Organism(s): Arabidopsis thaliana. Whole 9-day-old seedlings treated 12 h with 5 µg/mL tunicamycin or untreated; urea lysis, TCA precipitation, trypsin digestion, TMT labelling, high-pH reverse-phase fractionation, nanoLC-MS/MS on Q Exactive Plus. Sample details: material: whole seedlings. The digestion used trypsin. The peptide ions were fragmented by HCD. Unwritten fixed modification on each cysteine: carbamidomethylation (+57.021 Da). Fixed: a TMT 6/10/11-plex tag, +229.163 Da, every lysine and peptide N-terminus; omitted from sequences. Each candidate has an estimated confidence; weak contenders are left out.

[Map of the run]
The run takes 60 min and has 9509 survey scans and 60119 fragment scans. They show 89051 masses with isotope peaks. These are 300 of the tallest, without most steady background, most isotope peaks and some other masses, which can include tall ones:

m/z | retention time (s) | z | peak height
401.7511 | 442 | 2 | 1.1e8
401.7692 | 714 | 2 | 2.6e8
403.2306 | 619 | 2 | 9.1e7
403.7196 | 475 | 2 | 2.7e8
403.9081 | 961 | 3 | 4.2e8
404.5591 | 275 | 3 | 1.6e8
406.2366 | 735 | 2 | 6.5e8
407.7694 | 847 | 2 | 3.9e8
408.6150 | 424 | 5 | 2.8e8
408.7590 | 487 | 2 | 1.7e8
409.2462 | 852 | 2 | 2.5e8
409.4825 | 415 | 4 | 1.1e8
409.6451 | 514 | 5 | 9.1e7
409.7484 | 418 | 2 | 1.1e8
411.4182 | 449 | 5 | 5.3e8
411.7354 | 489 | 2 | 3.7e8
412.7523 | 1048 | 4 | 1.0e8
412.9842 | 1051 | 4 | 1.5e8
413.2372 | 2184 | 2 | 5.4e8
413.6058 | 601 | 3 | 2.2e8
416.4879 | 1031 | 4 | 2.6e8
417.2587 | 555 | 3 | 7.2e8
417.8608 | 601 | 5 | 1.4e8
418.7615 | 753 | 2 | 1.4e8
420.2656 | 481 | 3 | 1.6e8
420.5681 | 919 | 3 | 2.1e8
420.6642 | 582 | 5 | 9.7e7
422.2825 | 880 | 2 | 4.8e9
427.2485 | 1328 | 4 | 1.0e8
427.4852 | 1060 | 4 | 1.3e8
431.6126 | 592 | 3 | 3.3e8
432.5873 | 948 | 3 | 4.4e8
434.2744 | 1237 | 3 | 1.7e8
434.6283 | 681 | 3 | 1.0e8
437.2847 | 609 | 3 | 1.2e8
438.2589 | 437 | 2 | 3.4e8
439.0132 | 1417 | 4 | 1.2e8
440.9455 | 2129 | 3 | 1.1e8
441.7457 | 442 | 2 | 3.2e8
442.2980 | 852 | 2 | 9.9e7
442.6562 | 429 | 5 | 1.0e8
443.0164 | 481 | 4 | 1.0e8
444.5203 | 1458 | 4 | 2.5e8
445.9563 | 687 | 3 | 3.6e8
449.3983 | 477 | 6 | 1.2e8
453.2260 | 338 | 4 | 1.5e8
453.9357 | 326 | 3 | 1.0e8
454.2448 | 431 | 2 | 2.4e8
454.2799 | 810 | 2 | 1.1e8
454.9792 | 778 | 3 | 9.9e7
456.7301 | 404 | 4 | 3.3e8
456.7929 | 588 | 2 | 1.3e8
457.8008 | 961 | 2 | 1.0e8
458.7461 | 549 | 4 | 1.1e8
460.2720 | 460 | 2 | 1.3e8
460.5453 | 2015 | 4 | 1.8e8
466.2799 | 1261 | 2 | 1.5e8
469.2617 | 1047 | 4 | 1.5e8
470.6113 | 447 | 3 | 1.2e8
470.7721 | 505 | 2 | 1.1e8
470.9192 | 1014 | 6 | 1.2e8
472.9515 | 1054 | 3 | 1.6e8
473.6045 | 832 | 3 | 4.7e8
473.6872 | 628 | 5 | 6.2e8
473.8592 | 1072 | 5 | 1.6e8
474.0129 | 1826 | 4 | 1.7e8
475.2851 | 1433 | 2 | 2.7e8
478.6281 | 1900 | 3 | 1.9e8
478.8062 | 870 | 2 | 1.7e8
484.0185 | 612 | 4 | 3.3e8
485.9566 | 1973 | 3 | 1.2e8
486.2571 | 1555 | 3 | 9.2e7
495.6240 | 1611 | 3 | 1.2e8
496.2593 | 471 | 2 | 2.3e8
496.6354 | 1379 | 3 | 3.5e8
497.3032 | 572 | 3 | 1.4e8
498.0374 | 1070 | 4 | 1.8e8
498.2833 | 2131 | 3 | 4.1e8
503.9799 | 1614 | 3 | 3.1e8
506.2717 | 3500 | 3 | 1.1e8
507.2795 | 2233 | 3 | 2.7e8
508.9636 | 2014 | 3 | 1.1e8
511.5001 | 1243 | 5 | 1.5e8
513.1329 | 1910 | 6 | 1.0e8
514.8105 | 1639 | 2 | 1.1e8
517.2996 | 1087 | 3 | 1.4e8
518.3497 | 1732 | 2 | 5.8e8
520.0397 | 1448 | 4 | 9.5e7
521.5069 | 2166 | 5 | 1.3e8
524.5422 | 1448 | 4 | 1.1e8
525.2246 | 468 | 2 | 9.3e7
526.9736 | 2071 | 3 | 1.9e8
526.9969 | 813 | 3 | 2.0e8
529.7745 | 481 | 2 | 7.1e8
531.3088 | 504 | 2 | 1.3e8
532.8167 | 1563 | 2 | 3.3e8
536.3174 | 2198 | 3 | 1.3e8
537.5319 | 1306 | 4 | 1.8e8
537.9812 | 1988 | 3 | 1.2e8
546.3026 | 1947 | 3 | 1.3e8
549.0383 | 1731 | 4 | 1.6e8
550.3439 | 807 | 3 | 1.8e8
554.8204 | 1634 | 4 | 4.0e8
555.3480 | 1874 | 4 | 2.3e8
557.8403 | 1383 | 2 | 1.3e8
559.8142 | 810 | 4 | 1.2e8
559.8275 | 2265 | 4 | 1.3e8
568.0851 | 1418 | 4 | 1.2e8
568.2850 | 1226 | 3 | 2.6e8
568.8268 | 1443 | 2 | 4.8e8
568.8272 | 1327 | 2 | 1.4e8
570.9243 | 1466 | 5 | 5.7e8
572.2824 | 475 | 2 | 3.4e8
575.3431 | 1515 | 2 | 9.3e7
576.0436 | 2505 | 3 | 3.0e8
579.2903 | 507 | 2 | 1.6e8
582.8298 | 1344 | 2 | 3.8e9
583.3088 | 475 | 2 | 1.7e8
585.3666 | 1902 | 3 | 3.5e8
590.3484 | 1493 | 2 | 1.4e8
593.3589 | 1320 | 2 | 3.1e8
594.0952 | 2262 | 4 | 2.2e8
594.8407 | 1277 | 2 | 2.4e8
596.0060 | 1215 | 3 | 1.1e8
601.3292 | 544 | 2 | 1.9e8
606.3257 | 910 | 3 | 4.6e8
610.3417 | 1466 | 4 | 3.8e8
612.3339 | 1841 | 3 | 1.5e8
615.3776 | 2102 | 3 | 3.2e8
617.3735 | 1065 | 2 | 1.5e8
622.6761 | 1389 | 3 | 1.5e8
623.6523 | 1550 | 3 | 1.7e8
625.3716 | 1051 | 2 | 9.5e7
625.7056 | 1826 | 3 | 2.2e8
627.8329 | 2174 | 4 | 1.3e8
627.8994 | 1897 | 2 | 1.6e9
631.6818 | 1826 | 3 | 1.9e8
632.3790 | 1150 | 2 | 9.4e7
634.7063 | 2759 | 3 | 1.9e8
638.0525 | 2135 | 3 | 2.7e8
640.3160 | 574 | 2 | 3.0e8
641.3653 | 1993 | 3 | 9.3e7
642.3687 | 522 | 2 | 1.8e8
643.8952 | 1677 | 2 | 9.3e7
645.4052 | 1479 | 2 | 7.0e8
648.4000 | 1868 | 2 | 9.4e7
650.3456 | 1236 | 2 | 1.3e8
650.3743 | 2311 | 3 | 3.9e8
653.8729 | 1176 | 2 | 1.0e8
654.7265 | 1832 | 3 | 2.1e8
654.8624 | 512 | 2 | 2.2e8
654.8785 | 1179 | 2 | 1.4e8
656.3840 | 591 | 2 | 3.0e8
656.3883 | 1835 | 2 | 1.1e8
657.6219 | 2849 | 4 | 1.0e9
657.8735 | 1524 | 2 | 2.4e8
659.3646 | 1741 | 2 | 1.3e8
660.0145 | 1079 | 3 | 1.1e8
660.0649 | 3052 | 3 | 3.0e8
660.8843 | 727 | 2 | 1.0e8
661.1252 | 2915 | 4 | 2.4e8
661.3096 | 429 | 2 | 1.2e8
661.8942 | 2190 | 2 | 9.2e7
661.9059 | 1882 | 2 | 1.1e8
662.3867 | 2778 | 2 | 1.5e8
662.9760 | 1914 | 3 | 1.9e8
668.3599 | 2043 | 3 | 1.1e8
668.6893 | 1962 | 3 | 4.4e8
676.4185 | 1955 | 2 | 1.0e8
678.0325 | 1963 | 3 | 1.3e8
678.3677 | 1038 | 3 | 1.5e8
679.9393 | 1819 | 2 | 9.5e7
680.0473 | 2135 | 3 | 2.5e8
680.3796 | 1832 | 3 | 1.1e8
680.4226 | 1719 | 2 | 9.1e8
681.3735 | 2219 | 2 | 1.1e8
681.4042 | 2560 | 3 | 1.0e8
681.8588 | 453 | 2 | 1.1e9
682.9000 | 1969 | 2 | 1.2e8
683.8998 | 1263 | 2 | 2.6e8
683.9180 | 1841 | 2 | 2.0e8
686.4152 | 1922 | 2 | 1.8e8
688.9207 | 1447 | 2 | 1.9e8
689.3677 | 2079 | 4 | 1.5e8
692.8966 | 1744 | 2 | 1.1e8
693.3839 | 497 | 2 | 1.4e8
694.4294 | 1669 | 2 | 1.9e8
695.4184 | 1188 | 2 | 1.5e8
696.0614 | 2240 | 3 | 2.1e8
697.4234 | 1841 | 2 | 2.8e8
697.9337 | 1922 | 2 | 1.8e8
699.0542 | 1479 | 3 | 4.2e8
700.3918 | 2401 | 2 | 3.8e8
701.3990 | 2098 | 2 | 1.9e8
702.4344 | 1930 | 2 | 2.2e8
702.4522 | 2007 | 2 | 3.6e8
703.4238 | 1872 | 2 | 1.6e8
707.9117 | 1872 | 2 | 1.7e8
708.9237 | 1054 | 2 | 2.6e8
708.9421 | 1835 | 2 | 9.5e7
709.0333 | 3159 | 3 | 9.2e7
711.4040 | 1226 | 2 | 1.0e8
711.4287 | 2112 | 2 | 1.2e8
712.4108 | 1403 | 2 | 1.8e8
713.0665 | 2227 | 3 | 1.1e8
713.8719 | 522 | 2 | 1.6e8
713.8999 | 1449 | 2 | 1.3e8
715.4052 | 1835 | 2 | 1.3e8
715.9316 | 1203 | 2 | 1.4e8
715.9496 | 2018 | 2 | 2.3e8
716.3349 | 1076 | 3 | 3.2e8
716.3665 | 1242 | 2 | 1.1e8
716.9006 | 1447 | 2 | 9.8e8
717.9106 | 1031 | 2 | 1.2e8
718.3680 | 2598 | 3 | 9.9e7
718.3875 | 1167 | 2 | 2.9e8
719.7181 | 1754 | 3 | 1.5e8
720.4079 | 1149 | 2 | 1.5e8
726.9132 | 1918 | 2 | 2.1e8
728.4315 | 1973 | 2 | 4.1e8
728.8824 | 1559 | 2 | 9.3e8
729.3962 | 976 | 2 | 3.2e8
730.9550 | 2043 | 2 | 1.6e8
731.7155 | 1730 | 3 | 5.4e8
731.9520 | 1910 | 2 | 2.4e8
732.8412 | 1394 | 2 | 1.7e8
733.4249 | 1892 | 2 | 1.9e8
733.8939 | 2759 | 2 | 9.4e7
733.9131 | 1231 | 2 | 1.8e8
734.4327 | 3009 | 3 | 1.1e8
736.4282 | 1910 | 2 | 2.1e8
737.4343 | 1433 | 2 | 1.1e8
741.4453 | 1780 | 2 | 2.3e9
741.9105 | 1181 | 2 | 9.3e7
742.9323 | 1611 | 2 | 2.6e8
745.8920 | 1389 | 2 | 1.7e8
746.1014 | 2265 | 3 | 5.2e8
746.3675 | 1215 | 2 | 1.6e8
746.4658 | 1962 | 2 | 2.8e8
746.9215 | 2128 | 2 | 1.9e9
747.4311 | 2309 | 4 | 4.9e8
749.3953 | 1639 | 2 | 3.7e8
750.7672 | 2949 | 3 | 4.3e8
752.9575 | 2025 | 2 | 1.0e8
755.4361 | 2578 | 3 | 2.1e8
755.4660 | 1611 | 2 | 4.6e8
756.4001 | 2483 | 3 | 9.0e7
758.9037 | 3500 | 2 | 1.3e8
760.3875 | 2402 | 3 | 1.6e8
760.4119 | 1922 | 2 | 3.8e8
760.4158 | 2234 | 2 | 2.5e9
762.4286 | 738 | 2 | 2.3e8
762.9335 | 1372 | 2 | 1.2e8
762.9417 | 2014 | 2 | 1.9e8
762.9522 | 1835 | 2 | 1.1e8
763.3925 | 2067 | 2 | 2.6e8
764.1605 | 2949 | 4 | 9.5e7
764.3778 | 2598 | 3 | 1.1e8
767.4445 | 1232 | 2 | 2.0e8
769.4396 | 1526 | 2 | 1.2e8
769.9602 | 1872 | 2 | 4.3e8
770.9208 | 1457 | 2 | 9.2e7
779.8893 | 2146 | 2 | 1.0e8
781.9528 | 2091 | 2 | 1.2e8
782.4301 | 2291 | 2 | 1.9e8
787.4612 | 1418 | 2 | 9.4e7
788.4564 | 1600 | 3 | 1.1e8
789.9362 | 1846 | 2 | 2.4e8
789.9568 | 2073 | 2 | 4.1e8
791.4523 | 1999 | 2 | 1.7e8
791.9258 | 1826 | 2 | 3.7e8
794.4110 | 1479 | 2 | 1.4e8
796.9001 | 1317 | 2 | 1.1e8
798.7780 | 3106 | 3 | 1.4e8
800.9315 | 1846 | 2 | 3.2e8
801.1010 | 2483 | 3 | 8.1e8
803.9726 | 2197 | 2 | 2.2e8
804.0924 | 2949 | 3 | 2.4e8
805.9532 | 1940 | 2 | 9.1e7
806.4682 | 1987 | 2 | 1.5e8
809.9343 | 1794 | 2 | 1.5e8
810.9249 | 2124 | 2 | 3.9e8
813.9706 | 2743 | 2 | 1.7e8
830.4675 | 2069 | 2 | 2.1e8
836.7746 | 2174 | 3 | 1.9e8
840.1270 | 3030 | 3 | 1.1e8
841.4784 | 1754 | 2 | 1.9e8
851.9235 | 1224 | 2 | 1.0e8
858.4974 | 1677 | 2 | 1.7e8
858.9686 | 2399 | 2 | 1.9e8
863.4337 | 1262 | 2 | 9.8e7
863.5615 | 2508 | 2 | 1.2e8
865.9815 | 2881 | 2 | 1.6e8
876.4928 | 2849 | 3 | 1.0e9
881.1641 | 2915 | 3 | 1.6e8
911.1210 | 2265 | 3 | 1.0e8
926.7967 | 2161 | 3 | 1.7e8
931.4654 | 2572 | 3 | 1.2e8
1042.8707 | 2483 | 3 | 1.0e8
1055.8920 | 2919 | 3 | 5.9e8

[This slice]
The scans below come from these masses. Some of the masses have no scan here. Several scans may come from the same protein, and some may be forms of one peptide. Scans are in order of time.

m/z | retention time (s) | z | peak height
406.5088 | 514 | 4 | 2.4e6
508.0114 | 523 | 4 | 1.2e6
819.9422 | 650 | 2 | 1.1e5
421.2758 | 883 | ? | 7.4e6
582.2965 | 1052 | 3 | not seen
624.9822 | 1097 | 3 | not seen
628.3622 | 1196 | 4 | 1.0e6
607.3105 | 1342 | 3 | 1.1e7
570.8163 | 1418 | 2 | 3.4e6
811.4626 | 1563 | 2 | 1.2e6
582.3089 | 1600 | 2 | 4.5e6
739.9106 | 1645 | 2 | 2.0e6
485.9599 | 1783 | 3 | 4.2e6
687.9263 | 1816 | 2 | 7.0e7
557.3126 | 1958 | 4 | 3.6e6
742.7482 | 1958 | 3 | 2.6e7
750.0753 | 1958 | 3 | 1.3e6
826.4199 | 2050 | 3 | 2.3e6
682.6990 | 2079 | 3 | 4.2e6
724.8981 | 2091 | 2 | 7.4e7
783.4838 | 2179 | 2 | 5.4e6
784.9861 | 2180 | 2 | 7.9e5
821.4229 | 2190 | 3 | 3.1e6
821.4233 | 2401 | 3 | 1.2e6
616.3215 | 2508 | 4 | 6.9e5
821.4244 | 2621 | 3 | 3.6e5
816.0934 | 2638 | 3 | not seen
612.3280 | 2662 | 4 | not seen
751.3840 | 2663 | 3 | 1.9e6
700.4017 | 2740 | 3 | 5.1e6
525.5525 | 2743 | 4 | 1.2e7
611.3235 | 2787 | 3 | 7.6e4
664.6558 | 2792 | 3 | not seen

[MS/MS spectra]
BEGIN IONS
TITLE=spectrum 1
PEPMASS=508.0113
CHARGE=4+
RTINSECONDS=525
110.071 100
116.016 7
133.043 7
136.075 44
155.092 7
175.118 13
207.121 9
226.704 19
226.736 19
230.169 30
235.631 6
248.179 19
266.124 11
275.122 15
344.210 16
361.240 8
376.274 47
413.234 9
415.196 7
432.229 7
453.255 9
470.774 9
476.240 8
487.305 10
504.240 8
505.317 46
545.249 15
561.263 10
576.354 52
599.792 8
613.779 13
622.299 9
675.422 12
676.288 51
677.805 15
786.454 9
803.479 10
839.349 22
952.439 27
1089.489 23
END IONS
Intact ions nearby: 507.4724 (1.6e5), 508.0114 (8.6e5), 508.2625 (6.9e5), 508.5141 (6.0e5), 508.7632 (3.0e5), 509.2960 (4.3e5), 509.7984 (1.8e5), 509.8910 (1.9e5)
Labelled peaks: 110.071 (imm(H)); 133.043 (imm(C(cam))); 136.075 (imm(Y)); 230.169 (cleaved tag); 266.124 (HQ internal); 275.122 (HH internal); 344.210 (b1); 376.274 (y1); 470.774 (y6++); 476.240 (a2); 487.305 (y2-H2O); 504.240 (b2); 505.317 (y2); 545.249 (b7++); 561.263 (b3); 576.354 (y3); 613.779 (b8++); 675.422 (y4); 676.288 (b4); 677.805 (b9++); 786.454 (y5-NH3); 803.479 (y5); 839.349 (b5); 952.439 (b6); 1089.489 (b7)
Possible sequences:
1. NCGDYLHHQVAEK | firm
Protein: TOM1-like protein 6 (TOL6, O80910)

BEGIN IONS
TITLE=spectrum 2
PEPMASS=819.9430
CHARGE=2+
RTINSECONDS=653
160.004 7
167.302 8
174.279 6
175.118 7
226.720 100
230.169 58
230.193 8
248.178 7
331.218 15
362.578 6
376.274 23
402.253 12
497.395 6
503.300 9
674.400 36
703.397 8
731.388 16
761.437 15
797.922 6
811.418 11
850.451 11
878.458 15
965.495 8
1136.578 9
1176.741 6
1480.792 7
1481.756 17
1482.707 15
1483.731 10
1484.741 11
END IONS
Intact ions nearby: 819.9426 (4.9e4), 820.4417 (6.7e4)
Labelled peaks: 230.169 (cleaved tag); 331.218 (b1); 376.274 (y1); 402.253 (b2); 503.300 (b3); 674.400 (y4); 703.397 (a5); 731.388 (b5); 761.437 (y5); 811.418 (p-NH3++); 850.451 (a6); 878.458 (b6); 965.495 (b7); 1136.578 (y8)
Possible sequences:
1. TATNNFSPSNK | firm
Protein: G-type lectin S-receptor-like serine/threonine-protein kinase SD1-29 (SD129, O64782)

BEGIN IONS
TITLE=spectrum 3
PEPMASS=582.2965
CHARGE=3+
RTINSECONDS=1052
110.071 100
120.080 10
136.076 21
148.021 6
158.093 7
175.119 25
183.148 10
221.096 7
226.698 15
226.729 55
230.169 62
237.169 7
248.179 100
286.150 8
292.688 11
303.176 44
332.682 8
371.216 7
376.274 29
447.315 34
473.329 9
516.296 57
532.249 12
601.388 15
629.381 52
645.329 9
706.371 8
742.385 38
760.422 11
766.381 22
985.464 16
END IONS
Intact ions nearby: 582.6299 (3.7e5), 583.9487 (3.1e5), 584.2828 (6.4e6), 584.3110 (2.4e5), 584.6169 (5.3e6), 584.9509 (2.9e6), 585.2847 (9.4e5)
Labelled peaks: 158.093 (y1-NH3); 175.119 (y1); 230.169 (cleaved tag); 286.150 (y2-NH3); 303.176 (y2); 516.296 (b3); 532.249 (y4); 601.388 (a4); 629.381 (b4); 645.329 (y5); 742.385 (y6); 760.422 (b5); 985.464 (y8)
Possible sequences:
1. ASQLMNEPLNDQR | firm
Protein: 3-dehydroquinate synthase, chloroplastic (DHQS, Q8VYV7)

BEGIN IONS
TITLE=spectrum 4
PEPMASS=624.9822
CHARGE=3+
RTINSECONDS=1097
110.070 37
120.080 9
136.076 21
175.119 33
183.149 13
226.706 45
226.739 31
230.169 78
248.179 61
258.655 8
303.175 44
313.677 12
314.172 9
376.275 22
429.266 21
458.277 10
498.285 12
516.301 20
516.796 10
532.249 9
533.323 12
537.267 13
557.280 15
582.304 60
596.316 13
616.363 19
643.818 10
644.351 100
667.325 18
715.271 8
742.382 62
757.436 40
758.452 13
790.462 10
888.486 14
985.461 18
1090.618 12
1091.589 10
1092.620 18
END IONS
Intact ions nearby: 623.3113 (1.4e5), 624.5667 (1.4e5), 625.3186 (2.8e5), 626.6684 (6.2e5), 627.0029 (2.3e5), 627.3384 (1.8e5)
Against scan 3, the neutral mass is about 128.06 Da heavier. Recurring here: that scan's y1, y2, y4, y6 and y8. Moved by the same mass: that scan's b3 to 644.351 (b5 here), b4 to 757.436 (b6 here), b5 to 888.486 (b7 here).
Labelled peaks: 175.119 (y1); 230.169 (cleaved tag); 303.175 (y2); 314.172 (y5-H2O++); 429.266 (b3); 498.285 (b4-H2O); 516.301 (b4); 532.249 (y4); 616.363 (a5); 644.351 (b5); 742.382 (y6); 757.436 (b6); 888.486 (b7); 985.461 (y8)
Possible sequences:
1. AGASQLMNEPLNDQR | firm
Protein: 3-dehydroquinate synthase, chloroplastic (DHQS, Q8VYV7)

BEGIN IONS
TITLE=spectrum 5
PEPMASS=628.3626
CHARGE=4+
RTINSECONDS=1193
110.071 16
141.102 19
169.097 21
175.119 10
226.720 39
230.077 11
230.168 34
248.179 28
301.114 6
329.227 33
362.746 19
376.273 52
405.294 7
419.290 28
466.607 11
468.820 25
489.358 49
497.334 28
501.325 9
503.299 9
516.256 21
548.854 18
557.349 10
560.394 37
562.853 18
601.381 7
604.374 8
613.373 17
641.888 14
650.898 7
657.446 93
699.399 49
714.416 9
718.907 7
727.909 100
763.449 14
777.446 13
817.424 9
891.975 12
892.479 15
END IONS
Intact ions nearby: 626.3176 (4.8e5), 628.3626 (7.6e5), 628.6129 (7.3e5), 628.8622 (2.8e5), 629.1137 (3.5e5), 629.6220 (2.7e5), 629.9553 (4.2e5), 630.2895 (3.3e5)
Labelled peaks: 110.071 (imm(H)); 141.102 (AP-CO internal); 169.097 (AP internal); 230.077 (ND internal); 230.168 (cleaved tag); 301.114 (NDA internal); 329.227 (y4++); 362.746 (b2++); 376.273 (y1); 419.290 (b3++); 466.607 (b9+++); 468.820 (b4++); 489.358 (y2); 497.334 (b5++); 560.394 (y3); 562.853 (b6++); 604.374 (b7-H2O++); 613.373 (b7++); 641.888 (b8++); 657.446 (y4); 699.399 (b9++); 718.907 (b10-H2O++); 727.909 (b10++); 777.446 (b11++); 891.975 (b13++); 892.479 (b13++ 13C)
Possible sequences:
1. KHIVGMTGDGVNDAPALK | firm
Protein: ATPase 2, plasma membrane-type (AHA2, P19456) (or a close relative)

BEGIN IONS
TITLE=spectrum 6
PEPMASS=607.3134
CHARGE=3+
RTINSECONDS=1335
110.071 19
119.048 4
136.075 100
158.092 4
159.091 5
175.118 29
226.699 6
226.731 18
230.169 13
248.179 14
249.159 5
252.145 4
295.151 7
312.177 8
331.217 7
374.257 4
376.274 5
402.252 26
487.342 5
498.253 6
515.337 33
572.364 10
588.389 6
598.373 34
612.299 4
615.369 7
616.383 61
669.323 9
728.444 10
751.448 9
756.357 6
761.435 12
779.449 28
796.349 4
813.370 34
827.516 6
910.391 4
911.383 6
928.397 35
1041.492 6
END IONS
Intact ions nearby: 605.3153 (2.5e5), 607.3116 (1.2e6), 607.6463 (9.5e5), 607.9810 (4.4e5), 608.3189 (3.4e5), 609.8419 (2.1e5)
Labelled peaks: 110.071 (imm(H)); 136.075 (imm(Y)); 158.092 (y1-NH3); 159.091 (imm(W)); 175.118 (y1); 230.169 (cleaved tag); 295.151 (y2-NH3); 312.177 (y2); 331.217 (b1); 374.257 (a2); 402.252 (b2); 487.342 (a3); 498.253 (y3); 515.337 (b3); 588.389 (a4); 598.373 (b4-H2O); 612.299 (y4); 616.383 (b4); 669.323 (y5); 751.448 (a5); 756.357 (y6); 761.435 (b5-H2O); 779.449 (b5); 796.349 (y7-NH3); 813.370 (y7); 910.391 (y8-H2O); 911.383 (y8-NH3); 928.397 (y8); 1041.492 (y9)
Possible sequences:
1. TALTYIDGSGNWHR | firm
Protein: ATPase 2, plasma membrane-type (AHA2, P19456)

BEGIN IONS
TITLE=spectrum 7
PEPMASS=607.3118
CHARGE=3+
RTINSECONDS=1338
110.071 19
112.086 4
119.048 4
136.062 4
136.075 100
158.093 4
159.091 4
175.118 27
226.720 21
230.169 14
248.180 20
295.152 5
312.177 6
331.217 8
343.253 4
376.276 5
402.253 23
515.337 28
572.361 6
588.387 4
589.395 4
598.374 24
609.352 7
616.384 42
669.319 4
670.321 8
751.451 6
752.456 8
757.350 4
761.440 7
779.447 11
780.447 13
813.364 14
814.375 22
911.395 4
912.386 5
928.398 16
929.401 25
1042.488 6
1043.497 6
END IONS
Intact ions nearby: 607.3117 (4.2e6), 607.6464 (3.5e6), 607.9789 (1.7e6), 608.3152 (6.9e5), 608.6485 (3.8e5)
The same precursor as scan 6 and at about the same time. Shared peaks include scan 6's b3, b4, b5, y1, y2, y5, y7 and y8.
Labelled peaks: 110.071 (imm(H)); 112.086 (imm(R-NH3)); 136.075 (imm(Y)); 158.093 (y1-NH3); 159.091 (imm(W)); 175.118 (y1); 230.169 (cleaved tag); 295.152 (y2-NH3); 312.177 (y2); 331.217 (b1); 402.253 (b2); 515.337 (b3); 588.387 (a4); 598.374 (b4-H2O); 616.384 (b4); 669.319 (y5); 751.451 (a5); 761.440 (b5-H2O); 779.447 (b5); 813.364 (y7); 928.398 (y8)
Possible sequences:
1. TALTYIDGSGNWHR | firm
Protein: ATPase 2, plasma membrane-type (AHA2, P19456)

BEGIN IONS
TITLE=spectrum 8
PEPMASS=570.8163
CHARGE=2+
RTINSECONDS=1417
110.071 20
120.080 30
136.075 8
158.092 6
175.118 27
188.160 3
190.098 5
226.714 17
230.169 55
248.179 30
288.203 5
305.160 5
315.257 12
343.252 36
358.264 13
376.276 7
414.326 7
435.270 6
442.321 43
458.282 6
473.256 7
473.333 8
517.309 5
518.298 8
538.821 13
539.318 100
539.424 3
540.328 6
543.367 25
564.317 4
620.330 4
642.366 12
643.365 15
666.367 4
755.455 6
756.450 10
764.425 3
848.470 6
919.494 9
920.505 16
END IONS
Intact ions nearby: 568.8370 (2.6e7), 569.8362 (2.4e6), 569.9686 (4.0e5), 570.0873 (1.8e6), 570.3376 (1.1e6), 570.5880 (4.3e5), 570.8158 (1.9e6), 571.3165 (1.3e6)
Labelled peaks: 120.080 (imm(F)); 158.092 (y1-NH3); 175.118 (y1); 230.169 (cleaved tag); 288.203 (y2); 315.257 (a1); 343.252 (b1); 435.270 (y3); 538.821 (p-CH4SO++); 564.317 (y4); 642.366 (b4-CH4SO)
Possible sequences:
1. LM[Oxidation]SEFLR | fair
2. M[Oxidation]VTELFR | speculative
Different peptides fit this precursor.
Protein: Uncharacterized protein (AN1_LOCUS17372, A0A654FMJ6), if the peptide is right

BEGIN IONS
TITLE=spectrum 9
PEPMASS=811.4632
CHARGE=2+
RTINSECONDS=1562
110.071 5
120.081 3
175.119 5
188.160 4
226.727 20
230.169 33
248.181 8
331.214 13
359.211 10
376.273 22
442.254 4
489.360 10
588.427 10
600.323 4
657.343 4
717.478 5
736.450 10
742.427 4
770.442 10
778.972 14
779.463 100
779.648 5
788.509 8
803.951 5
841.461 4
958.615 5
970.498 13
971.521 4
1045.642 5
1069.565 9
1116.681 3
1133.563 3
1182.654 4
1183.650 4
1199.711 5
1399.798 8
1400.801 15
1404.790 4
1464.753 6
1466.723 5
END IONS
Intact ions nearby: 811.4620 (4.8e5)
Labelled peaks: 230.169 (cleaved tag); 331.214 (a1); 359.211 (b1); 376.273 (y1); 442.254 (b2-CH4SO); 489.360 (y2); 588.427 (y3); 600.323 (b4-CH4SO); 657.343 (b5-CH4SO); 717.478 (y4); 779.463 (p-CH4SO++); 788.509 (y5); 841.461 (b7-CH4SO); 958.615 (y7); 970.498 (b8-CH4SO); 1045.642 (y8); 1069.565 (b9-CH4SO); 1116.681 (y9); 1133.563 (b9); 1182.654 (b10-CH4SO); 1183.650 (b10-CH4SO 13C); 1199.711 (y10-CH4SO)
Possible sequences:
1. EM[Oxidation]ASGLAEVIK | firm
Protein: 3-dehydroquinate synthase, chloroplastic (DHQS, Q8VYV7)

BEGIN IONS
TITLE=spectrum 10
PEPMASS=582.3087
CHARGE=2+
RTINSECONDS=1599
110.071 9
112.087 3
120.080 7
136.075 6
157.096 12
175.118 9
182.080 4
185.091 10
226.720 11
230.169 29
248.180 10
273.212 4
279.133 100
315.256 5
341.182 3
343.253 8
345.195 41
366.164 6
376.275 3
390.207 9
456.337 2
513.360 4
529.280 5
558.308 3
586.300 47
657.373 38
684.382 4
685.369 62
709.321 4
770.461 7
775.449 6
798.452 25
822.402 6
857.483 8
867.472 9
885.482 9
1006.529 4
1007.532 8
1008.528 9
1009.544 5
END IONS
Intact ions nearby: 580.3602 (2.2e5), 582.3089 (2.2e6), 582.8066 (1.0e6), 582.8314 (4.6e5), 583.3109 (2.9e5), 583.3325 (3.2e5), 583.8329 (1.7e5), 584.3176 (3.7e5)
Labelled peaks: 136.075 (imm(Y)); 157.096 (GV internal); 182.080 (y1); 185.091 (PS internal); 230.169 (cleaved tag); 279.133 (y2); 341.182 (PSGV internal); 345.195 (b1); 366.164 (y3); 529.280 (b3); 558.308 (a4); 586.300 (b4); 657.373 (a5); 685.369 (b5); 770.461 (a6); 798.452 (b6); 857.483 (a7); 867.472 (b7-H2O); 885.482 (b7)
Possible sequences:
1. DPSGVLSPY | firm
Protein: Cinnamyl alcohol dehydrogenase 4 (CAD4, P48523)

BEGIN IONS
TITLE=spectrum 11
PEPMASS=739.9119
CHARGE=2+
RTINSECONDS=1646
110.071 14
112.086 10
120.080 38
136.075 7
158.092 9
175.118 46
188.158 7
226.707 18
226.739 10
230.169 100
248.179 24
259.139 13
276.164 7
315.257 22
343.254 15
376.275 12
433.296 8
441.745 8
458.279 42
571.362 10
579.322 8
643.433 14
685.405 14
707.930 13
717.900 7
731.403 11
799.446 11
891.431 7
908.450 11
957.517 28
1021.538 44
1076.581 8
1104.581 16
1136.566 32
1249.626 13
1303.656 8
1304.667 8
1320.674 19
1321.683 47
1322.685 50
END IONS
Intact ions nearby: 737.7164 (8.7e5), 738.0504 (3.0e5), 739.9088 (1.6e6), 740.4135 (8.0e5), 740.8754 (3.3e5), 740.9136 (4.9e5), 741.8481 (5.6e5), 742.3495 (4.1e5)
Labelled peaks: 112.086 (imm(R-NH3)); 120.080 (imm(F)); 158.092 (y1-NH3); 175.118 (y1); 230.169 (cleaved tag); 259.139 (y2-NH3); 276.164 (y2); 315.257 (a1); 343.254 (b1); 458.279 (b2); 571.362 (b3); 579.322 (y5); 685.405 (b4); 799.446 (b5); 891.431 (y8-NH3); 908.450 (y8); 957.517 (b7); 1021.538 (y9); 1076.581 (a8); 1104.581 (b8); 1136.566 (y10)
Possible sequences:
1. IDLNNTGFVTR | firm
Protein: Serine/threonine protein phosphatase 2A regulatory subunit B''beta (B''BETA, Q5QIT3) (or a close relative)

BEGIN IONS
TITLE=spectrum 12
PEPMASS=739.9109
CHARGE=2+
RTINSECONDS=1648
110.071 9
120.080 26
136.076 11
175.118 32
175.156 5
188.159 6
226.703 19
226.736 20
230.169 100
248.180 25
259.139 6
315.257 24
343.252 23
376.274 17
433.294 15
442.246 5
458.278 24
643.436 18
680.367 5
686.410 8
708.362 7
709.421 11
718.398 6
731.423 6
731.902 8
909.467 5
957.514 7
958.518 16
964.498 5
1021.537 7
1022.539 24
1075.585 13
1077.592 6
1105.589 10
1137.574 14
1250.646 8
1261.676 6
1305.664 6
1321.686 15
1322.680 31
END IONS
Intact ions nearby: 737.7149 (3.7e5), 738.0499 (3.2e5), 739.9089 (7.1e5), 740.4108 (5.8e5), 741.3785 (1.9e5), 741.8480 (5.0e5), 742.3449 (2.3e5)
The same precursor as scan 11 and at about the same time. The peaks in common include that scan's b1, b2, b7, y1 and y9.
Labelled peaks: 120.080 (imm(F)); 175.118 (y1); 230.169 (cleaved tag); 259.139 (y2-NH3); 315.257 (a1); 343.252 (b1); 458.278 (b2); 680.367 (y6); 957.514 (b7); 1021.537 (y9)
Possible sequences:
1. IDLNNTGFVTR | firm
Protein: Serine/threonine protein phosphatase 2A regulatory subunit B''beta (B''BETA, Q5QIT3) (or a close relative)

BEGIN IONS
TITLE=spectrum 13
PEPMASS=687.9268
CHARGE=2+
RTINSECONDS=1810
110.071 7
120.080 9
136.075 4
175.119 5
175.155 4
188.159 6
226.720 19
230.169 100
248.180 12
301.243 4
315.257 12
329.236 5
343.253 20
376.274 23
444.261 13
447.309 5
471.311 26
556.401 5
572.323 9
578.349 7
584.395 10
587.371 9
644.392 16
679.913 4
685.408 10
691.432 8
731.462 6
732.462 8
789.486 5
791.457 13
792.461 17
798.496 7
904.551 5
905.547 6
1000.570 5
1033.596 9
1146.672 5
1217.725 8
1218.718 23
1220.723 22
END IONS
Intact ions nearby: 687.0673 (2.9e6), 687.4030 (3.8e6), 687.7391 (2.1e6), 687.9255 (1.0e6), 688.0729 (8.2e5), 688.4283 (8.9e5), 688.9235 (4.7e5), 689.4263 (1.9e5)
Labelled peaks: 120.080 (imm(F)); 230.169 (cleaved tag); 315.257 (a1); 343.253 (b1); 376.274 (y1); 444.261 (y6-NH3++); 471.311 (b2); 556.401 (a3); 584.395 (b3); 587.371 (y3); 644.392 (y4); 731.462 (b4); 791.457 (y5); 904.551 (y6)
Possible sequences:
1. IQIFGPNK | fair
2. LQIFGPNK | speculative
Leucine and isoleucine cannot be told apart here.
Protein: ATPase 2, plasma membrane-type (AHA2, P19456) (or a close relative)

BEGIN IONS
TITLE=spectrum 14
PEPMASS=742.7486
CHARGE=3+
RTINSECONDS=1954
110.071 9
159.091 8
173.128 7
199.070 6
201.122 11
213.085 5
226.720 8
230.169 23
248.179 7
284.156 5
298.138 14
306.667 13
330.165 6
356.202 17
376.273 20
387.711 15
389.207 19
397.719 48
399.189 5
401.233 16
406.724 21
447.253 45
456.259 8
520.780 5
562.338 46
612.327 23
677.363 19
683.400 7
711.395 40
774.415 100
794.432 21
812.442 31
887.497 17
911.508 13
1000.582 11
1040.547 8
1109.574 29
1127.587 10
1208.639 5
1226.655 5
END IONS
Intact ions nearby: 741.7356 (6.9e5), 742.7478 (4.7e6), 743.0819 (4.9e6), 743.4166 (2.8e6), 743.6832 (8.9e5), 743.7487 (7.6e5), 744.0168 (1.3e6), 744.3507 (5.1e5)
Labelled peaks: 173.128 (VT-CO internal); 201.122 (VT internal); 213.085 (PD internal); 230.169 (cleaved tag); 330.165 (TVE internal); 376.273 (y1); 387.711 (y5++); 401.233 (b2); 562.338 (y3); 612.327 (b4); 677.363 (y4); 683.400 (a5); 711.395 (b5); 774.415 (y5); 794.432 (b6-H2O); 812.442 (b6); 887.497 (y6); 911.508 (b7); 1000.582 (y7); 1040.547 (b8); 1109.574 (b9-H2O); 1127.587 (b9); 1208.639 (b10-H2O); 1226.655 (b10)
Possible sequences:
1. GNPNVTVESVILPDGEK | firm
Protein: 3-dehydroquinate synthase, chloroplastic (DHQS, Q8VYV7)

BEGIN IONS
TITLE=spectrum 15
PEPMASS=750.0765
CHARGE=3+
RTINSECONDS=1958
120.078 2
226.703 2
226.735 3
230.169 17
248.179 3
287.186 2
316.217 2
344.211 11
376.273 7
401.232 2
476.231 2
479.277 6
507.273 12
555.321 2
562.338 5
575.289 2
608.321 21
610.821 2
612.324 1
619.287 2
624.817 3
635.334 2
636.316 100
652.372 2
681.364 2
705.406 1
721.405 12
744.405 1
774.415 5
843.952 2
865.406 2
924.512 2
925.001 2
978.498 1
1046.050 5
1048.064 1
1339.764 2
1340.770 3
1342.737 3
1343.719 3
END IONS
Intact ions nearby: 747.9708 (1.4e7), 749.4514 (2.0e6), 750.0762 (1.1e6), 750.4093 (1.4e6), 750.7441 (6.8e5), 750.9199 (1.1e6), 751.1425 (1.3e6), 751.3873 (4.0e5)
Labelled peaks: 230.169 (cleaved tag); 287.186 (b1); 376.273 (y1); 401.232 (b2); 562.338 (y3); 612.324 (b4); 744.405 (p-NH3+++); 774.415 (y5); 1343.719 (b11-H2O)
Possible sequences:
1. GNPNVTVESVILPDGEK plus a sodium ion in place of a proton (+21.982 Da), site not determined | tentative
Protein: 3-dehydroquinate synthase, chloroplastic (DHQS, Q8VYV7), if the peptide is right

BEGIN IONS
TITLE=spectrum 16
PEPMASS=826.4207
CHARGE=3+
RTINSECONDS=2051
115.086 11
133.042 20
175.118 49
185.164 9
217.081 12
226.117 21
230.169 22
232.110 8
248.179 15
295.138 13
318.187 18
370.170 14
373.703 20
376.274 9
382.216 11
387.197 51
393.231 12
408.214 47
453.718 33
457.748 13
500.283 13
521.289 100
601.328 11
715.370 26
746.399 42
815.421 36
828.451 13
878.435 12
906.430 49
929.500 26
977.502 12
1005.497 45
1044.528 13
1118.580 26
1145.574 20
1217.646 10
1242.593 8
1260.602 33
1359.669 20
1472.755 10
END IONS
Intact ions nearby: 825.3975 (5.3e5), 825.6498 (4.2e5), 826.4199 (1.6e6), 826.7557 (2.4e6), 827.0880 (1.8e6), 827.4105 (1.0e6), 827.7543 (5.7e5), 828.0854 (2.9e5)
Labelled peaks: 133.042 (imm(C(cam))); 175.118 (y1); 217.081 (DT internal); 226.117 (QP internal); 230.169 (cleaved tag); 370.170 (y3-NH3); 387.197 (y3); 393.231 (b1); 500.283 (y4); 521.289 (b2); 601.328 (y5); 715.370 (y6); 746.399 (b4); 828.451 (y7); 878.435 (a5); 906.430 (b5); 929.500 (y8); 977.502 (a6); 1005.497 (b6); 1044.528 (y9); 1118.580 (b7); 1145.574 (y10); 1217.646 (b8); 1242.593 (y11-H2O); 1260.602 (y11); 1359.669 (y12); 1472.755 (y13)
Possible sequences:
1. YQPQCVLVDTDTLNTLPDR | firm
Protein: 3-dehydroquinate synthase, chloroplastic (DHQS, Q8VYV7)

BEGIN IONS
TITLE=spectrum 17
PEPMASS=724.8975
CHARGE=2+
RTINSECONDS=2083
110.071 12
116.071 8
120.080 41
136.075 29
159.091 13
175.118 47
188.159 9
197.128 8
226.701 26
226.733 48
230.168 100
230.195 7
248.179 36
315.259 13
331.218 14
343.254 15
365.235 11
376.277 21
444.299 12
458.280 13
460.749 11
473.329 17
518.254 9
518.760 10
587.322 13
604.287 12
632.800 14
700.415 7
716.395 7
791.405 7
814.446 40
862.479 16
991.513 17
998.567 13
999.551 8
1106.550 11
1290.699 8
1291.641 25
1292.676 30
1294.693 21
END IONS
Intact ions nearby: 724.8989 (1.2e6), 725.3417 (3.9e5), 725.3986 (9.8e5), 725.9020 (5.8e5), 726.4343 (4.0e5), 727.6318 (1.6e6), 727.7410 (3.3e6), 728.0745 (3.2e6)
Labelled peaks: 120.080 (imm(F)); 175.118 (y1); 230.168 (cleaved tag); 315.259 (a1); 343.254 (b1); 458.280 (b2); 587.322 (b3); 700.415 (b4); 716.395 (p-NH3++); 814.446 (b5); 862.479 (y7); 991.513 (y8); 998.567 (b7); 1106.550 (y9)
Possible sequences:
1. IDELNIAFER | firm
Protein: Cinnamyl alcohol dehydrogenase 4 (CAD4, P48523)

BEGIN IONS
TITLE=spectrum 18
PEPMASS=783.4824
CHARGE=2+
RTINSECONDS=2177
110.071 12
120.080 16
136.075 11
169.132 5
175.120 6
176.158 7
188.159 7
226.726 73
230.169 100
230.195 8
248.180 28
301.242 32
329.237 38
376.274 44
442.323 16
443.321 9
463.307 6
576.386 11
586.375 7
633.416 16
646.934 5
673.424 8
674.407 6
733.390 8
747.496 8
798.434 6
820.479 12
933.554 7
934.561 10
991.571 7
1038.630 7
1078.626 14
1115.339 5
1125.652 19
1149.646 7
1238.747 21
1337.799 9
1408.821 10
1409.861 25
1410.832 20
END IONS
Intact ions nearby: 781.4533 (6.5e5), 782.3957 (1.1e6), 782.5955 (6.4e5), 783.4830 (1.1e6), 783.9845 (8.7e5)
Labelled peaks: 120.080 (imm(F)); 230.169 (cleaved tag); 301.242 (a1); 329.237 (b1); 376.274 (y1); 442.323 (b2); 443.321 (b2 13C); 576.386 (y3); 586.375 (b4); 633.416 (y4); 673.424 (b5); 820.479 (b6); 933.554 (b7)
Possible sequences:
1. VISGSFIGSIK | firm
Protein: Cinnamyl alcohol dehydrogenase 4 (CAD4, P48523)

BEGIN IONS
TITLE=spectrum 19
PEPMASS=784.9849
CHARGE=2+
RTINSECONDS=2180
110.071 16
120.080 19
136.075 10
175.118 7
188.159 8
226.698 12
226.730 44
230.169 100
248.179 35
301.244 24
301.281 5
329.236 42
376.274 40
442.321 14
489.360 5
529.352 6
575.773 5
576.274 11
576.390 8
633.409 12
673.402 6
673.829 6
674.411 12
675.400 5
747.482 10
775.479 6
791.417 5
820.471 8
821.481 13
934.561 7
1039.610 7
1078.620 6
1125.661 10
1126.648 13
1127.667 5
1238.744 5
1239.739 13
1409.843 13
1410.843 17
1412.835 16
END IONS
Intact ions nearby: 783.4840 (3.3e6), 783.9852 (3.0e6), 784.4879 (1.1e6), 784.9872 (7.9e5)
Labelled peaks: 120.080 (imm(F)); 230.169 (cleaved tag); 301.244 (a1); 329.236 (b1); 376.274 (y1); 442.321 (b2); 489.360 (y2); 529.352 (b3); 576.390 (y3); 633.409 (y4); 673.402 (b5); 674.411 (b5 13C); 820.471 (b6); 821.481 (b6 13C)
Possible sequences:
1. VISGSFIGSIK as its M+3 isotope | firm
Protein: Cinnamyl alcohol dehydrogenase 4 (CAD4, P48523)

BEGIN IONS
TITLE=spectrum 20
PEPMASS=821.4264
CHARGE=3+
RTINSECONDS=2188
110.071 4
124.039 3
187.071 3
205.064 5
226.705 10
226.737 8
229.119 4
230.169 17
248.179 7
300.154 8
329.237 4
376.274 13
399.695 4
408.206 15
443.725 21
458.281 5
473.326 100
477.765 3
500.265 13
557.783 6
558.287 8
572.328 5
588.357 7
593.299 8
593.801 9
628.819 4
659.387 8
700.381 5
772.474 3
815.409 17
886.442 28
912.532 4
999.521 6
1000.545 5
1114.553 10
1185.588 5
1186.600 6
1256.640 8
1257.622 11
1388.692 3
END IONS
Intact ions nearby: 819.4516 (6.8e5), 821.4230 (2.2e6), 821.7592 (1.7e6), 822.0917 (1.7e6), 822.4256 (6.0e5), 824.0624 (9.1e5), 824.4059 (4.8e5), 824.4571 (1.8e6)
Labelled peaks: 187.071 (DA internal); 205.064 (GM[Oxidation] internal); 229.119 (ID internal); 230.169 (cleaved tag); 300.154 (DAI internal); 329.237 (b1); 376.274 (y1); 458.281 (b2); 473.326 (y2); 572.328 (b3); 588.357 (y3); 659.387 (y4); 700.381 (b4); 772.474 (y5); 815.409 (b5); 886.442 (b6); 912.532 (y7-CH4SO); 999.521 (b7); 1114.553 (b8); 1185.588 (b9); 1186.600 (b9 13C); 1256.640 (b10); 1257.622 (b10 13C)
Possible sequences:
1. VENQDAIDAAMVGM[Oxidation]LADPK | tentative
2. VENQDAIDAAM[Oxidation]VGMLADPK | tentative
The fragments leave the site open.
Protein: ATPase 2, plasma membrane-type (AHA2, P19456) (or a close relative)

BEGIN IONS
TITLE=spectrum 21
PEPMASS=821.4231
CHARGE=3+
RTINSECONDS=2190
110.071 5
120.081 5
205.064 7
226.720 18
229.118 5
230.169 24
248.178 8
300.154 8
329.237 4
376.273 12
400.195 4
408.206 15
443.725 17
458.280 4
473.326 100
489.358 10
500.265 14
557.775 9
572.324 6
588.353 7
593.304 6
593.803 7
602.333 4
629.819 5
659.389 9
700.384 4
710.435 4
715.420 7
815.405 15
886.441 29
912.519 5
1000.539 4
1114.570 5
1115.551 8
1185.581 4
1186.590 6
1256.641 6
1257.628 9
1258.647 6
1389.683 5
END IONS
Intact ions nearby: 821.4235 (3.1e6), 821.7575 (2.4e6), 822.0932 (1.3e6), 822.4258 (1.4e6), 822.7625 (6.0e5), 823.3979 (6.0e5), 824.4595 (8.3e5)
Labelled peaks: 205.064 (GM[Oxidation] internal); 229.118 (ID internal); 230.169 (cleaved tag); 300.154 (DAI internal); 329.237 (b1); 376.273 (y1); 458.280 (b2); 473.326 (y2); 572.324 (b3); 588.353 (y3); 659.389 (y4); 700.384 (b4); 815.405 (b5); 886.441 (b6); 912.519 (y7-CH4SO); 1185.581 (b9); 1256.641 (b10); 1257.628 (b10 13C); 1258.647 (b10 13C2)
Possible sequences:
1. VENQDAIDAAMVGM[Oxidation]LADPK | tentative
2. VENQDAIDAAM[Oxidation]VGMLADPK | speculative
The fragments leave the site open.
Protein: ATPase 2, plasma membrane-type (AHA2, P19456) (or a close relative)

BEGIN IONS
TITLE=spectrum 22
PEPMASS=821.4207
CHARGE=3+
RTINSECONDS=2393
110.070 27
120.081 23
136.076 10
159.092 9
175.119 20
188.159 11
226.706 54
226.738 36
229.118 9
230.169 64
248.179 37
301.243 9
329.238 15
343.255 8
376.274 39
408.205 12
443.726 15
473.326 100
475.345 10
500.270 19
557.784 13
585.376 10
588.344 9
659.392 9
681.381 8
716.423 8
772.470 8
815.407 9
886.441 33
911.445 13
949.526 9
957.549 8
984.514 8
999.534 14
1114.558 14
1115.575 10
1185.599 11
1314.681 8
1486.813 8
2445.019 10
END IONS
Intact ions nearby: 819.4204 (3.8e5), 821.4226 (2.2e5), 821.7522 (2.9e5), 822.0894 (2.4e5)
Labelled peaks: 230.169 (cleaved tag); 301.243 (a1); 329.238 (b1); 376.274 (y1); 473.326 (y2); 588.344 (y3); 659.392 (y4); 772.470 (y5); 815.407 (b5); 886.441 (b6); 999.534 (b7); 1114.558 (b8); 1115.575 (b8 13C); 1185.599 (b9)
Possible sequences:
1. VENQDAIDAAMVGM[Oxidation]LADPK | tentative
2. VENQDAIDAAM[Oxidation]VGMLADPK | speculative
The fragments leave the site open.
Protein: ATPase 2, plasma membrane-type (AHA2, P19456) (or a close relative)

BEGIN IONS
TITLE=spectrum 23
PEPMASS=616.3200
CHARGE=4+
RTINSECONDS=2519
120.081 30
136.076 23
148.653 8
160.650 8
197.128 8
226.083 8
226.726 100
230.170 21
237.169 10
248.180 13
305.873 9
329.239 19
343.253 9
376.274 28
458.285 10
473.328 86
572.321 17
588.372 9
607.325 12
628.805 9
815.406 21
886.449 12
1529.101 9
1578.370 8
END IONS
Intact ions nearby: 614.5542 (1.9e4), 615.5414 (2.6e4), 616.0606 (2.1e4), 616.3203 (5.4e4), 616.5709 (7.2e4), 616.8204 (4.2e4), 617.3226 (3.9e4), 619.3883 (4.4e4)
Labelled peaks: 230.170 (cleaved tag); 237.169 (y2++); 329.239 (b1); 376.274 (y1); 458.285 (b2); 473.328 (y2); 572.321 (b3); 815.406 (b5); 886.449 (b6)
Possible sequences:
1. VENQDAIDAAMVGM[Oxidation]LADPK | tentative
2. VENQDAIDAAM[Oxidation]VGMLADPK | speculative
The fragments leave the site open.
Protein: ATPase 2, plasma membrane-type (AHA2, P19456) (or a close relative)

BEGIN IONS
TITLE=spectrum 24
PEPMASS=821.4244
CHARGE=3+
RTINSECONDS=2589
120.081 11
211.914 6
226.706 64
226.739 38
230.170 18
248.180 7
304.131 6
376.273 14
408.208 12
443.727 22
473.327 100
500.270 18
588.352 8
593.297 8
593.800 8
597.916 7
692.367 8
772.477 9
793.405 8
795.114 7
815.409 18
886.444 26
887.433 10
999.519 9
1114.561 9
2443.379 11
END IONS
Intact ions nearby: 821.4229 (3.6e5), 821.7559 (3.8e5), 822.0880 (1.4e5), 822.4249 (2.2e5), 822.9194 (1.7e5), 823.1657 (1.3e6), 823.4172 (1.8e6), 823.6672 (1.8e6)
Labelled peaks: 230.170 (cleaved tag); 304.131 (VGM[Oxidation] internal); 376.273 (y1); 473.327 (y2); 588.352 (y3); 772.477 (y5); 815.409 (b5); 886.444 (b6); 887.433 (b6 13C); 999.519 (b7); 1114.561 (b8)
Possible sequences:
1. VENQDAIDAAMVGM[Oxidation]LADPK | tentative
2. VENQDAIDAAM[Oxidation]VGMLADPK | speculative
The fragments leave the site open.
Protein: ATPase 2, plasma membrane-type (AHA2, P19456) (or a close relative)

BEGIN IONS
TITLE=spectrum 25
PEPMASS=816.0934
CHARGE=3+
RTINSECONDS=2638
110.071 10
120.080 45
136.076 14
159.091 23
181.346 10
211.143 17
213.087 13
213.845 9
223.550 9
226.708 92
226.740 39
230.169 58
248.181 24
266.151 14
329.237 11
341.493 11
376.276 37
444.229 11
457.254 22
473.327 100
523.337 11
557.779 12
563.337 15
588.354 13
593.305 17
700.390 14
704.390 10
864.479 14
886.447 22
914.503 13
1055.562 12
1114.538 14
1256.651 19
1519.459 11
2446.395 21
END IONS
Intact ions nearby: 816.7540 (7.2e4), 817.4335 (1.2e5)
Labelled peaks: 230.169 (cleaved tag); 329.237 (b1); 376.276 (y1); 473.327 (y2); 588.354 (y3); 700.390 (b4); 886.447 (b6); 1114.538 (b8); 1256.651 (b10)
Possible sequences:
1. VENQDAIDAAMVGMLADPK | good
Protein: ATPase 2, plasma membrane-type (AHA2, P19456) (or a close relative)

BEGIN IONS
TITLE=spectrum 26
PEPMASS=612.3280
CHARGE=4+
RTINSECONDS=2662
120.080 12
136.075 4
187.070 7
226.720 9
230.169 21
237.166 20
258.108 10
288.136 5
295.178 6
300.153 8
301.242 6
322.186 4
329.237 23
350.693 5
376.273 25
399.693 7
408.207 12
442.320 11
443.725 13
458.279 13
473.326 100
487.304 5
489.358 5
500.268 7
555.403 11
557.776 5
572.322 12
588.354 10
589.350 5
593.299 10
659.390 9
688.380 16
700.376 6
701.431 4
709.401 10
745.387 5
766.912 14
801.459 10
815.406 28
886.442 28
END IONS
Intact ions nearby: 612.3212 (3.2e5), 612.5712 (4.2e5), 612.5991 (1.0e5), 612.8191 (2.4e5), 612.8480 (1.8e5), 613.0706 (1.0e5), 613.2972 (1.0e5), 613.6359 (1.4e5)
The same neutral mass as scan 25, at another charge and at about the same time. Recurring here: that scan's b1, b4, b6, y1, y2 and y3.
Labelled peaks: 187.070 (DA internal); 230.169 (cleaved tag); 237.166 (y2++); 258.108 (DAA internal); 288.136 (MVG internal); 300.153 (DAI internal); 301.242 (a1); 329.237 (b1); 376.273 (y1); 458.279 (b2); 473.326 (y2); 572.322 (b3); 588.354 (y3); 589.350 (y3 13C); 659.390 (y4); 700.376 (b4); 815.406 (b5); 886.442 (b6)
Possible sequences:
1. VENQDAIDAAMVGMLADPK | good
Protein: ATPase 2, plasma membrane-type (AHA2, P19456) (or a close relative)

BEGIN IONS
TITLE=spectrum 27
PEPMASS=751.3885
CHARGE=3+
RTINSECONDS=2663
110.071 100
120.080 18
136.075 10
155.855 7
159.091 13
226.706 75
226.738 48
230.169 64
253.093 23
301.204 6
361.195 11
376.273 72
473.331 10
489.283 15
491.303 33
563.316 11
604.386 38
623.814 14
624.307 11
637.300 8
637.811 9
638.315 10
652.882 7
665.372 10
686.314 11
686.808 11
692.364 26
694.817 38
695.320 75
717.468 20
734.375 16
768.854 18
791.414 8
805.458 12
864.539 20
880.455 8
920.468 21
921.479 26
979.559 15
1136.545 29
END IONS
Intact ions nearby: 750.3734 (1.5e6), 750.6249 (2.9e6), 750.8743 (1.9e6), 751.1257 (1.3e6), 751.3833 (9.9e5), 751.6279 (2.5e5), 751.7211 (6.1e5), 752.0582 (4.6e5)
Labelled peaks: 110.071 (imm(H)); 120.080 (imm(F)); 159.091 (imm(W)); 230.169 (cleaved tag); 253.093 (DH internal); 376.273 (y1); 491.303 (y2); 563.316 (b2); 604.386 (y3); 637.300 (b8++); 637.811 (b8++ 13C); 638.315 (b8++ 13C2); 692.364 (b3); 694.817 (b9++); 717.468 (y4); 864.539 (y5); 920.468 (b5); 979.559 (y6); 1136.545 (b7)
Possible sequences:
1. FWELDTDHDFLIDK | firm
Protein: Serine/threonine protein phosphatase 2A regulatory subunit B''beta (B''BETA, Q5QIT3) (or a close relative)

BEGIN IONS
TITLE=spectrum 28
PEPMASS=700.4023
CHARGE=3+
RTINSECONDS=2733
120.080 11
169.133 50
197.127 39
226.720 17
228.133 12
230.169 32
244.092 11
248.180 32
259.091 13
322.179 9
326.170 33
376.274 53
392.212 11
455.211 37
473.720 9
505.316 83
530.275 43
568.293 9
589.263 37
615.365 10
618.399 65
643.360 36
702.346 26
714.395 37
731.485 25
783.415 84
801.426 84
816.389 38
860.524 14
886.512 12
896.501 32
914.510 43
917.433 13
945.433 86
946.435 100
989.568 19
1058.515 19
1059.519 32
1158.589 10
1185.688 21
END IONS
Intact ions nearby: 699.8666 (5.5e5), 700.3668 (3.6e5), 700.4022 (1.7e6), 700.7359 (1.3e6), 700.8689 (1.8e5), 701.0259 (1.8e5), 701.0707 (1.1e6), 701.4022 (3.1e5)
Labelled peaks: 169.133 (PV-CO internal); 197.127 (PV internal); 228.133 (NL internal); 230.169 (cleaved tag); 259.091 (EE internal); 326.170 (PVE internal); 376.274 (y1); 455.211 (PVEE internal); 505.316 (y2); 530.275 (b3); 568.293 (PVEEL internal); 615.365 (a4); 618.399 (y3); 643.360 (b4); 714.395 (b5); 731.485 (y4); 783.415 (b6-H2O); 801.426 (b6); 860.524 (y5); 886.512 (a7); 896.501 (b7-H2O); 914.510 (b7); 989.568 (y6); 1185.688 (y8)
Possible sequences:
1. DANLASIPVEELIEK | firm
Protein: ATPase 2, plasma membrane-type (AHA2, P19456)

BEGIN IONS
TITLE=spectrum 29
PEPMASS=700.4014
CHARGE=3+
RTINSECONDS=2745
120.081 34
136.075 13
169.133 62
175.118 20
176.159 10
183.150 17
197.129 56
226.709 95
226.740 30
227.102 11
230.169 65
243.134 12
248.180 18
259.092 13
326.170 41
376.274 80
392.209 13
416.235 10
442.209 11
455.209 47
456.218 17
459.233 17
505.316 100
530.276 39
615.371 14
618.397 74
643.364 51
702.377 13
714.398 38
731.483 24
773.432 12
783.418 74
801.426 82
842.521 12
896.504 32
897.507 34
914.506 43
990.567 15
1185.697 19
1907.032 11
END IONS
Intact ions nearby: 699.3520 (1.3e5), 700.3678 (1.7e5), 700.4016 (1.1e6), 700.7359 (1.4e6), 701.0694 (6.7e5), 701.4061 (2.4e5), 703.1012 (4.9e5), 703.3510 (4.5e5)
Same precursor as scan 28 and at about the same time. Recurring here: that scan's b5, b6, b7, y1, y2, y3, y4 and y8.
Labelled peaks: 169.133 (PV-CO internal); 197.129 (PV internal); 230.169 (cleaved tag); 243.134 (EL internal); 259.092 (EE internal); 326.170 (PVE internal); 376.274 (y1); 416.235 (b2); 455.209 (PVEE internal); 456.218 (PVEE internal 13C); 505.316 (y2); 530.276 (b3); 615.371 (a4); 618.397 (y3); 643.364 (b4); 714.398 (b5); 731.483 (y4); 773.432 (a6); 783.418 (b6-H2O); 801.426 (b6); 896.504 (b7-H2O); 897.507 (b7-H2O 13C); 914.506 (b7); 1185.697 (y8)
Possible sequences:
1. DANLASIPVEELIEK | firm
Protein: ATPase 2, plasma membrane-type (AHA2, P19456)

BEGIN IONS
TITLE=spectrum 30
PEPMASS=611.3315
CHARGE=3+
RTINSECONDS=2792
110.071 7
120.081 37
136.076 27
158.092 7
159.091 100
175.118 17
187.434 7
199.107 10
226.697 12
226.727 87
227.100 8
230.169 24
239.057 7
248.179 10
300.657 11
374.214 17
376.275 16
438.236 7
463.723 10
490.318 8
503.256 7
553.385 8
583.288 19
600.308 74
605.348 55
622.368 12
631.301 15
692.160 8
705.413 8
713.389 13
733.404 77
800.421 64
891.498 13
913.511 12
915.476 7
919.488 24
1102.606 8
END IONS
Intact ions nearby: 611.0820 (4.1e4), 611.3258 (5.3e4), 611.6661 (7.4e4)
Labelled peaks: 120.081 (imm(F)); 158.092 (y1-NH3); 159.091 (imm(W)); 175.118 (y1); 199.107 (PE-CO internal); 227.100 (PE internal); 230.169 (cleaved tag); 300.657 (y5++); 374.214 (y3); 490.318 (b2); 503.256 (y4); 583.288 (y5-NH3); 600.308 (y5); 605.348 (b3); 705.413 (a4); 713.389 (y6); 733.404 (b4); 800.421 (y7); 891.498 (a5); 913.511 (y8); 919.488 (b5)
Possible sequences:
1. LFDQWLSLPEAQR | firm
Protein: Serine/threonine protein phosphatase 2A regulatory subunit B''beta (B''BETA, Q5QIT3) (or a close relative)

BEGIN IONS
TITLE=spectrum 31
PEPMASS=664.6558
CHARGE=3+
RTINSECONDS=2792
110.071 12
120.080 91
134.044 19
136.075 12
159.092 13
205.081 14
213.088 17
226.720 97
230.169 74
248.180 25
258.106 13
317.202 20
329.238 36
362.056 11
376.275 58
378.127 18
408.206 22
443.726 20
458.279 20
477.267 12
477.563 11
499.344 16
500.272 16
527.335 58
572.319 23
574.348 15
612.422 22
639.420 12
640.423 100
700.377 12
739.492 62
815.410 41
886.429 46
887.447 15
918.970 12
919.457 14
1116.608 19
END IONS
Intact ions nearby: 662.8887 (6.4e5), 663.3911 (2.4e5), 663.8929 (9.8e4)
Relative to scan 25, the neutral mass is about 454.31 Da lighter. The peaks in common include that scan's b1, b4 and b6. Moved by the same mass: scan 25's y3 to 134.044 (y1 here).
Labelled peaks: 134.044 (y1); 205.081 (y2); 230.169 (cleaved tag); 329.238 (b1); 458.279 (b2); 572.319 (b3); 700.377 (b4); 815.410 (b5); 886.429 (b6); 887.447 (b6 13C)
Possible sequences:
1. VENQDAIDAAMVGMLAD | firm
Protein: ATPase 2, plasma membrane-type (AHA2, P19456) (or a close relative)

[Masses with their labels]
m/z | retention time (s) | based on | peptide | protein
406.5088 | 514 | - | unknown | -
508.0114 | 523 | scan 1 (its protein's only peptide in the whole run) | NCGDYLHHQVAEK | TOL6 (rests on one peptide)
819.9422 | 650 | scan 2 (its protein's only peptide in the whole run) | TATNNFSPSNK | SD129 (rests on one peptide)
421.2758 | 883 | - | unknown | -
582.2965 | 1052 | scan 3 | ASQLMNEPLNDQR | DHQS
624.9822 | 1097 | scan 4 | AGASQLMNEPLNDQR | DHQS
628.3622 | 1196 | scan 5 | KHIVGMTGDGVNDAPALK | AHA2 (or a close relative)
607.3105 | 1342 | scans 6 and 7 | TALTYIDGSGNWHR | AHA2
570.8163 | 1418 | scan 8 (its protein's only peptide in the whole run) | LM[Oxidation]SEFLR (uncertain) | Uncharacterized protein (A0A654FMJ6), if the peptide is right (rests on one peptide)
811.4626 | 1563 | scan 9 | EM[Oxidation]ASGLAEVIK | DHQS
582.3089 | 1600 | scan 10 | DPSGVLSPY | CAD4
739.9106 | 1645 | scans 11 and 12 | IDLNNTGFVTR | B''BETA (or a close relative)
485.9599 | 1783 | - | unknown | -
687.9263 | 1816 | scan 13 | IQIFGPNK (I or L uncertain) | AHA2 (or a close relative)
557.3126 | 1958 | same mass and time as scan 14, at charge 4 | GNPNVTVESVILPDGEK | DHQS
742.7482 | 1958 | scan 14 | GNPNVTVESVILPDGEK | DHQS
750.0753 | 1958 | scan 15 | GNPNVTVESVILPDGEK with a sodium ion in place of a proton (+21.982 Da); the site is not settled (only a guess) | DHQS, if the peptide is right
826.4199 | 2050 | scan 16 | YQPQCVLVDTDTLNTLPDR | DHQS
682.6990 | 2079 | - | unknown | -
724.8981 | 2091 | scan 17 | IDELNIAFER | CAD4
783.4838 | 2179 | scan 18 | VISGSFIGSIK | CAD4
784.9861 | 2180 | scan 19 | VISGSFIGSIK as its M+3 isotope | CAD4
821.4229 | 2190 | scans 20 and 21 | VENQDAIDAAMVGM[Oxidation]LADPK (site uncertain) | AHA2 (or a close relative)
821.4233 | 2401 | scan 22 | VENQDAIDAAMVGM[Oxidation]LADPK (site uncertain) | AHA2 (or a close relative)
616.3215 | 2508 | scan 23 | VENQDAIDAAMVGM[Oxidation]LADPK (site uncertain) | AHA2 (or a close relative)
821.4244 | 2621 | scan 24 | VENQDAIDAAMVGM[Oxidation]LADPK (site uncertain) | AHA2 (or a close relative)
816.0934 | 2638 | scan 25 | VENQDAIDAAMVGMLADPK | AHA2 (or a close relative)
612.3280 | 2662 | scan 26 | VENQDAIDAAMVGMLADPK | AHA2 (or a close relative)
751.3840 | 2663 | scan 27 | FWELDTDHDFLIDK | B''BETA (or a close relative)
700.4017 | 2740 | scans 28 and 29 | DANLASIPVEELIEK | AHA2
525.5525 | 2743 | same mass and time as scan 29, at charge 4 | DANLASIPVEELIEK | AHA2
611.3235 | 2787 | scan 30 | LFDQWLSLPEAQR | B''BETA (or a close relative)
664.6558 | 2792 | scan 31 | VENQDAIDAAMVGMLAD | AHA2 (or a close relative)

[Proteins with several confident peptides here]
- Scans 3, 4, 9, 14 and 16: 5 peptides of 3-dehydroquinate synthase, chloroplastic (DHQS, Q8VYV7). These scans cover residues 59-73, 137-153 and 237-266 of its 442 residues. Scan 15 may belong here too.
- Scans 5, 6, 7, 13, 20, 21, 22, 23, 24, 25, 26, 28, 29 and 31: 6 peptides of ATPase 2, plasma membrane-type (AHA2, P19456). These scans cover residues 42-49, 368-386, 407-420, 543-557 and 580-597 of its 948 residues. 4 of the peptides could also come from a close relative.
- Scans 10, 17, 18 and 19: 3 peptides of Cinnamyl alcohol dehydrogenase 4 (CAD4, P48523). These scans cover residues 18-26, 295-305 and 328-337 of its 365 residues.
- Scans 11, 12, 27 and 30: 3 peptides of Serine/threonine protein phosphatase 2A regulatory subunit B''beta (B''BETA, Q5QIT3). These scans cover residues 38-50, 186-196 and 323-336 of its 536 residues. Each could also come from a close relative.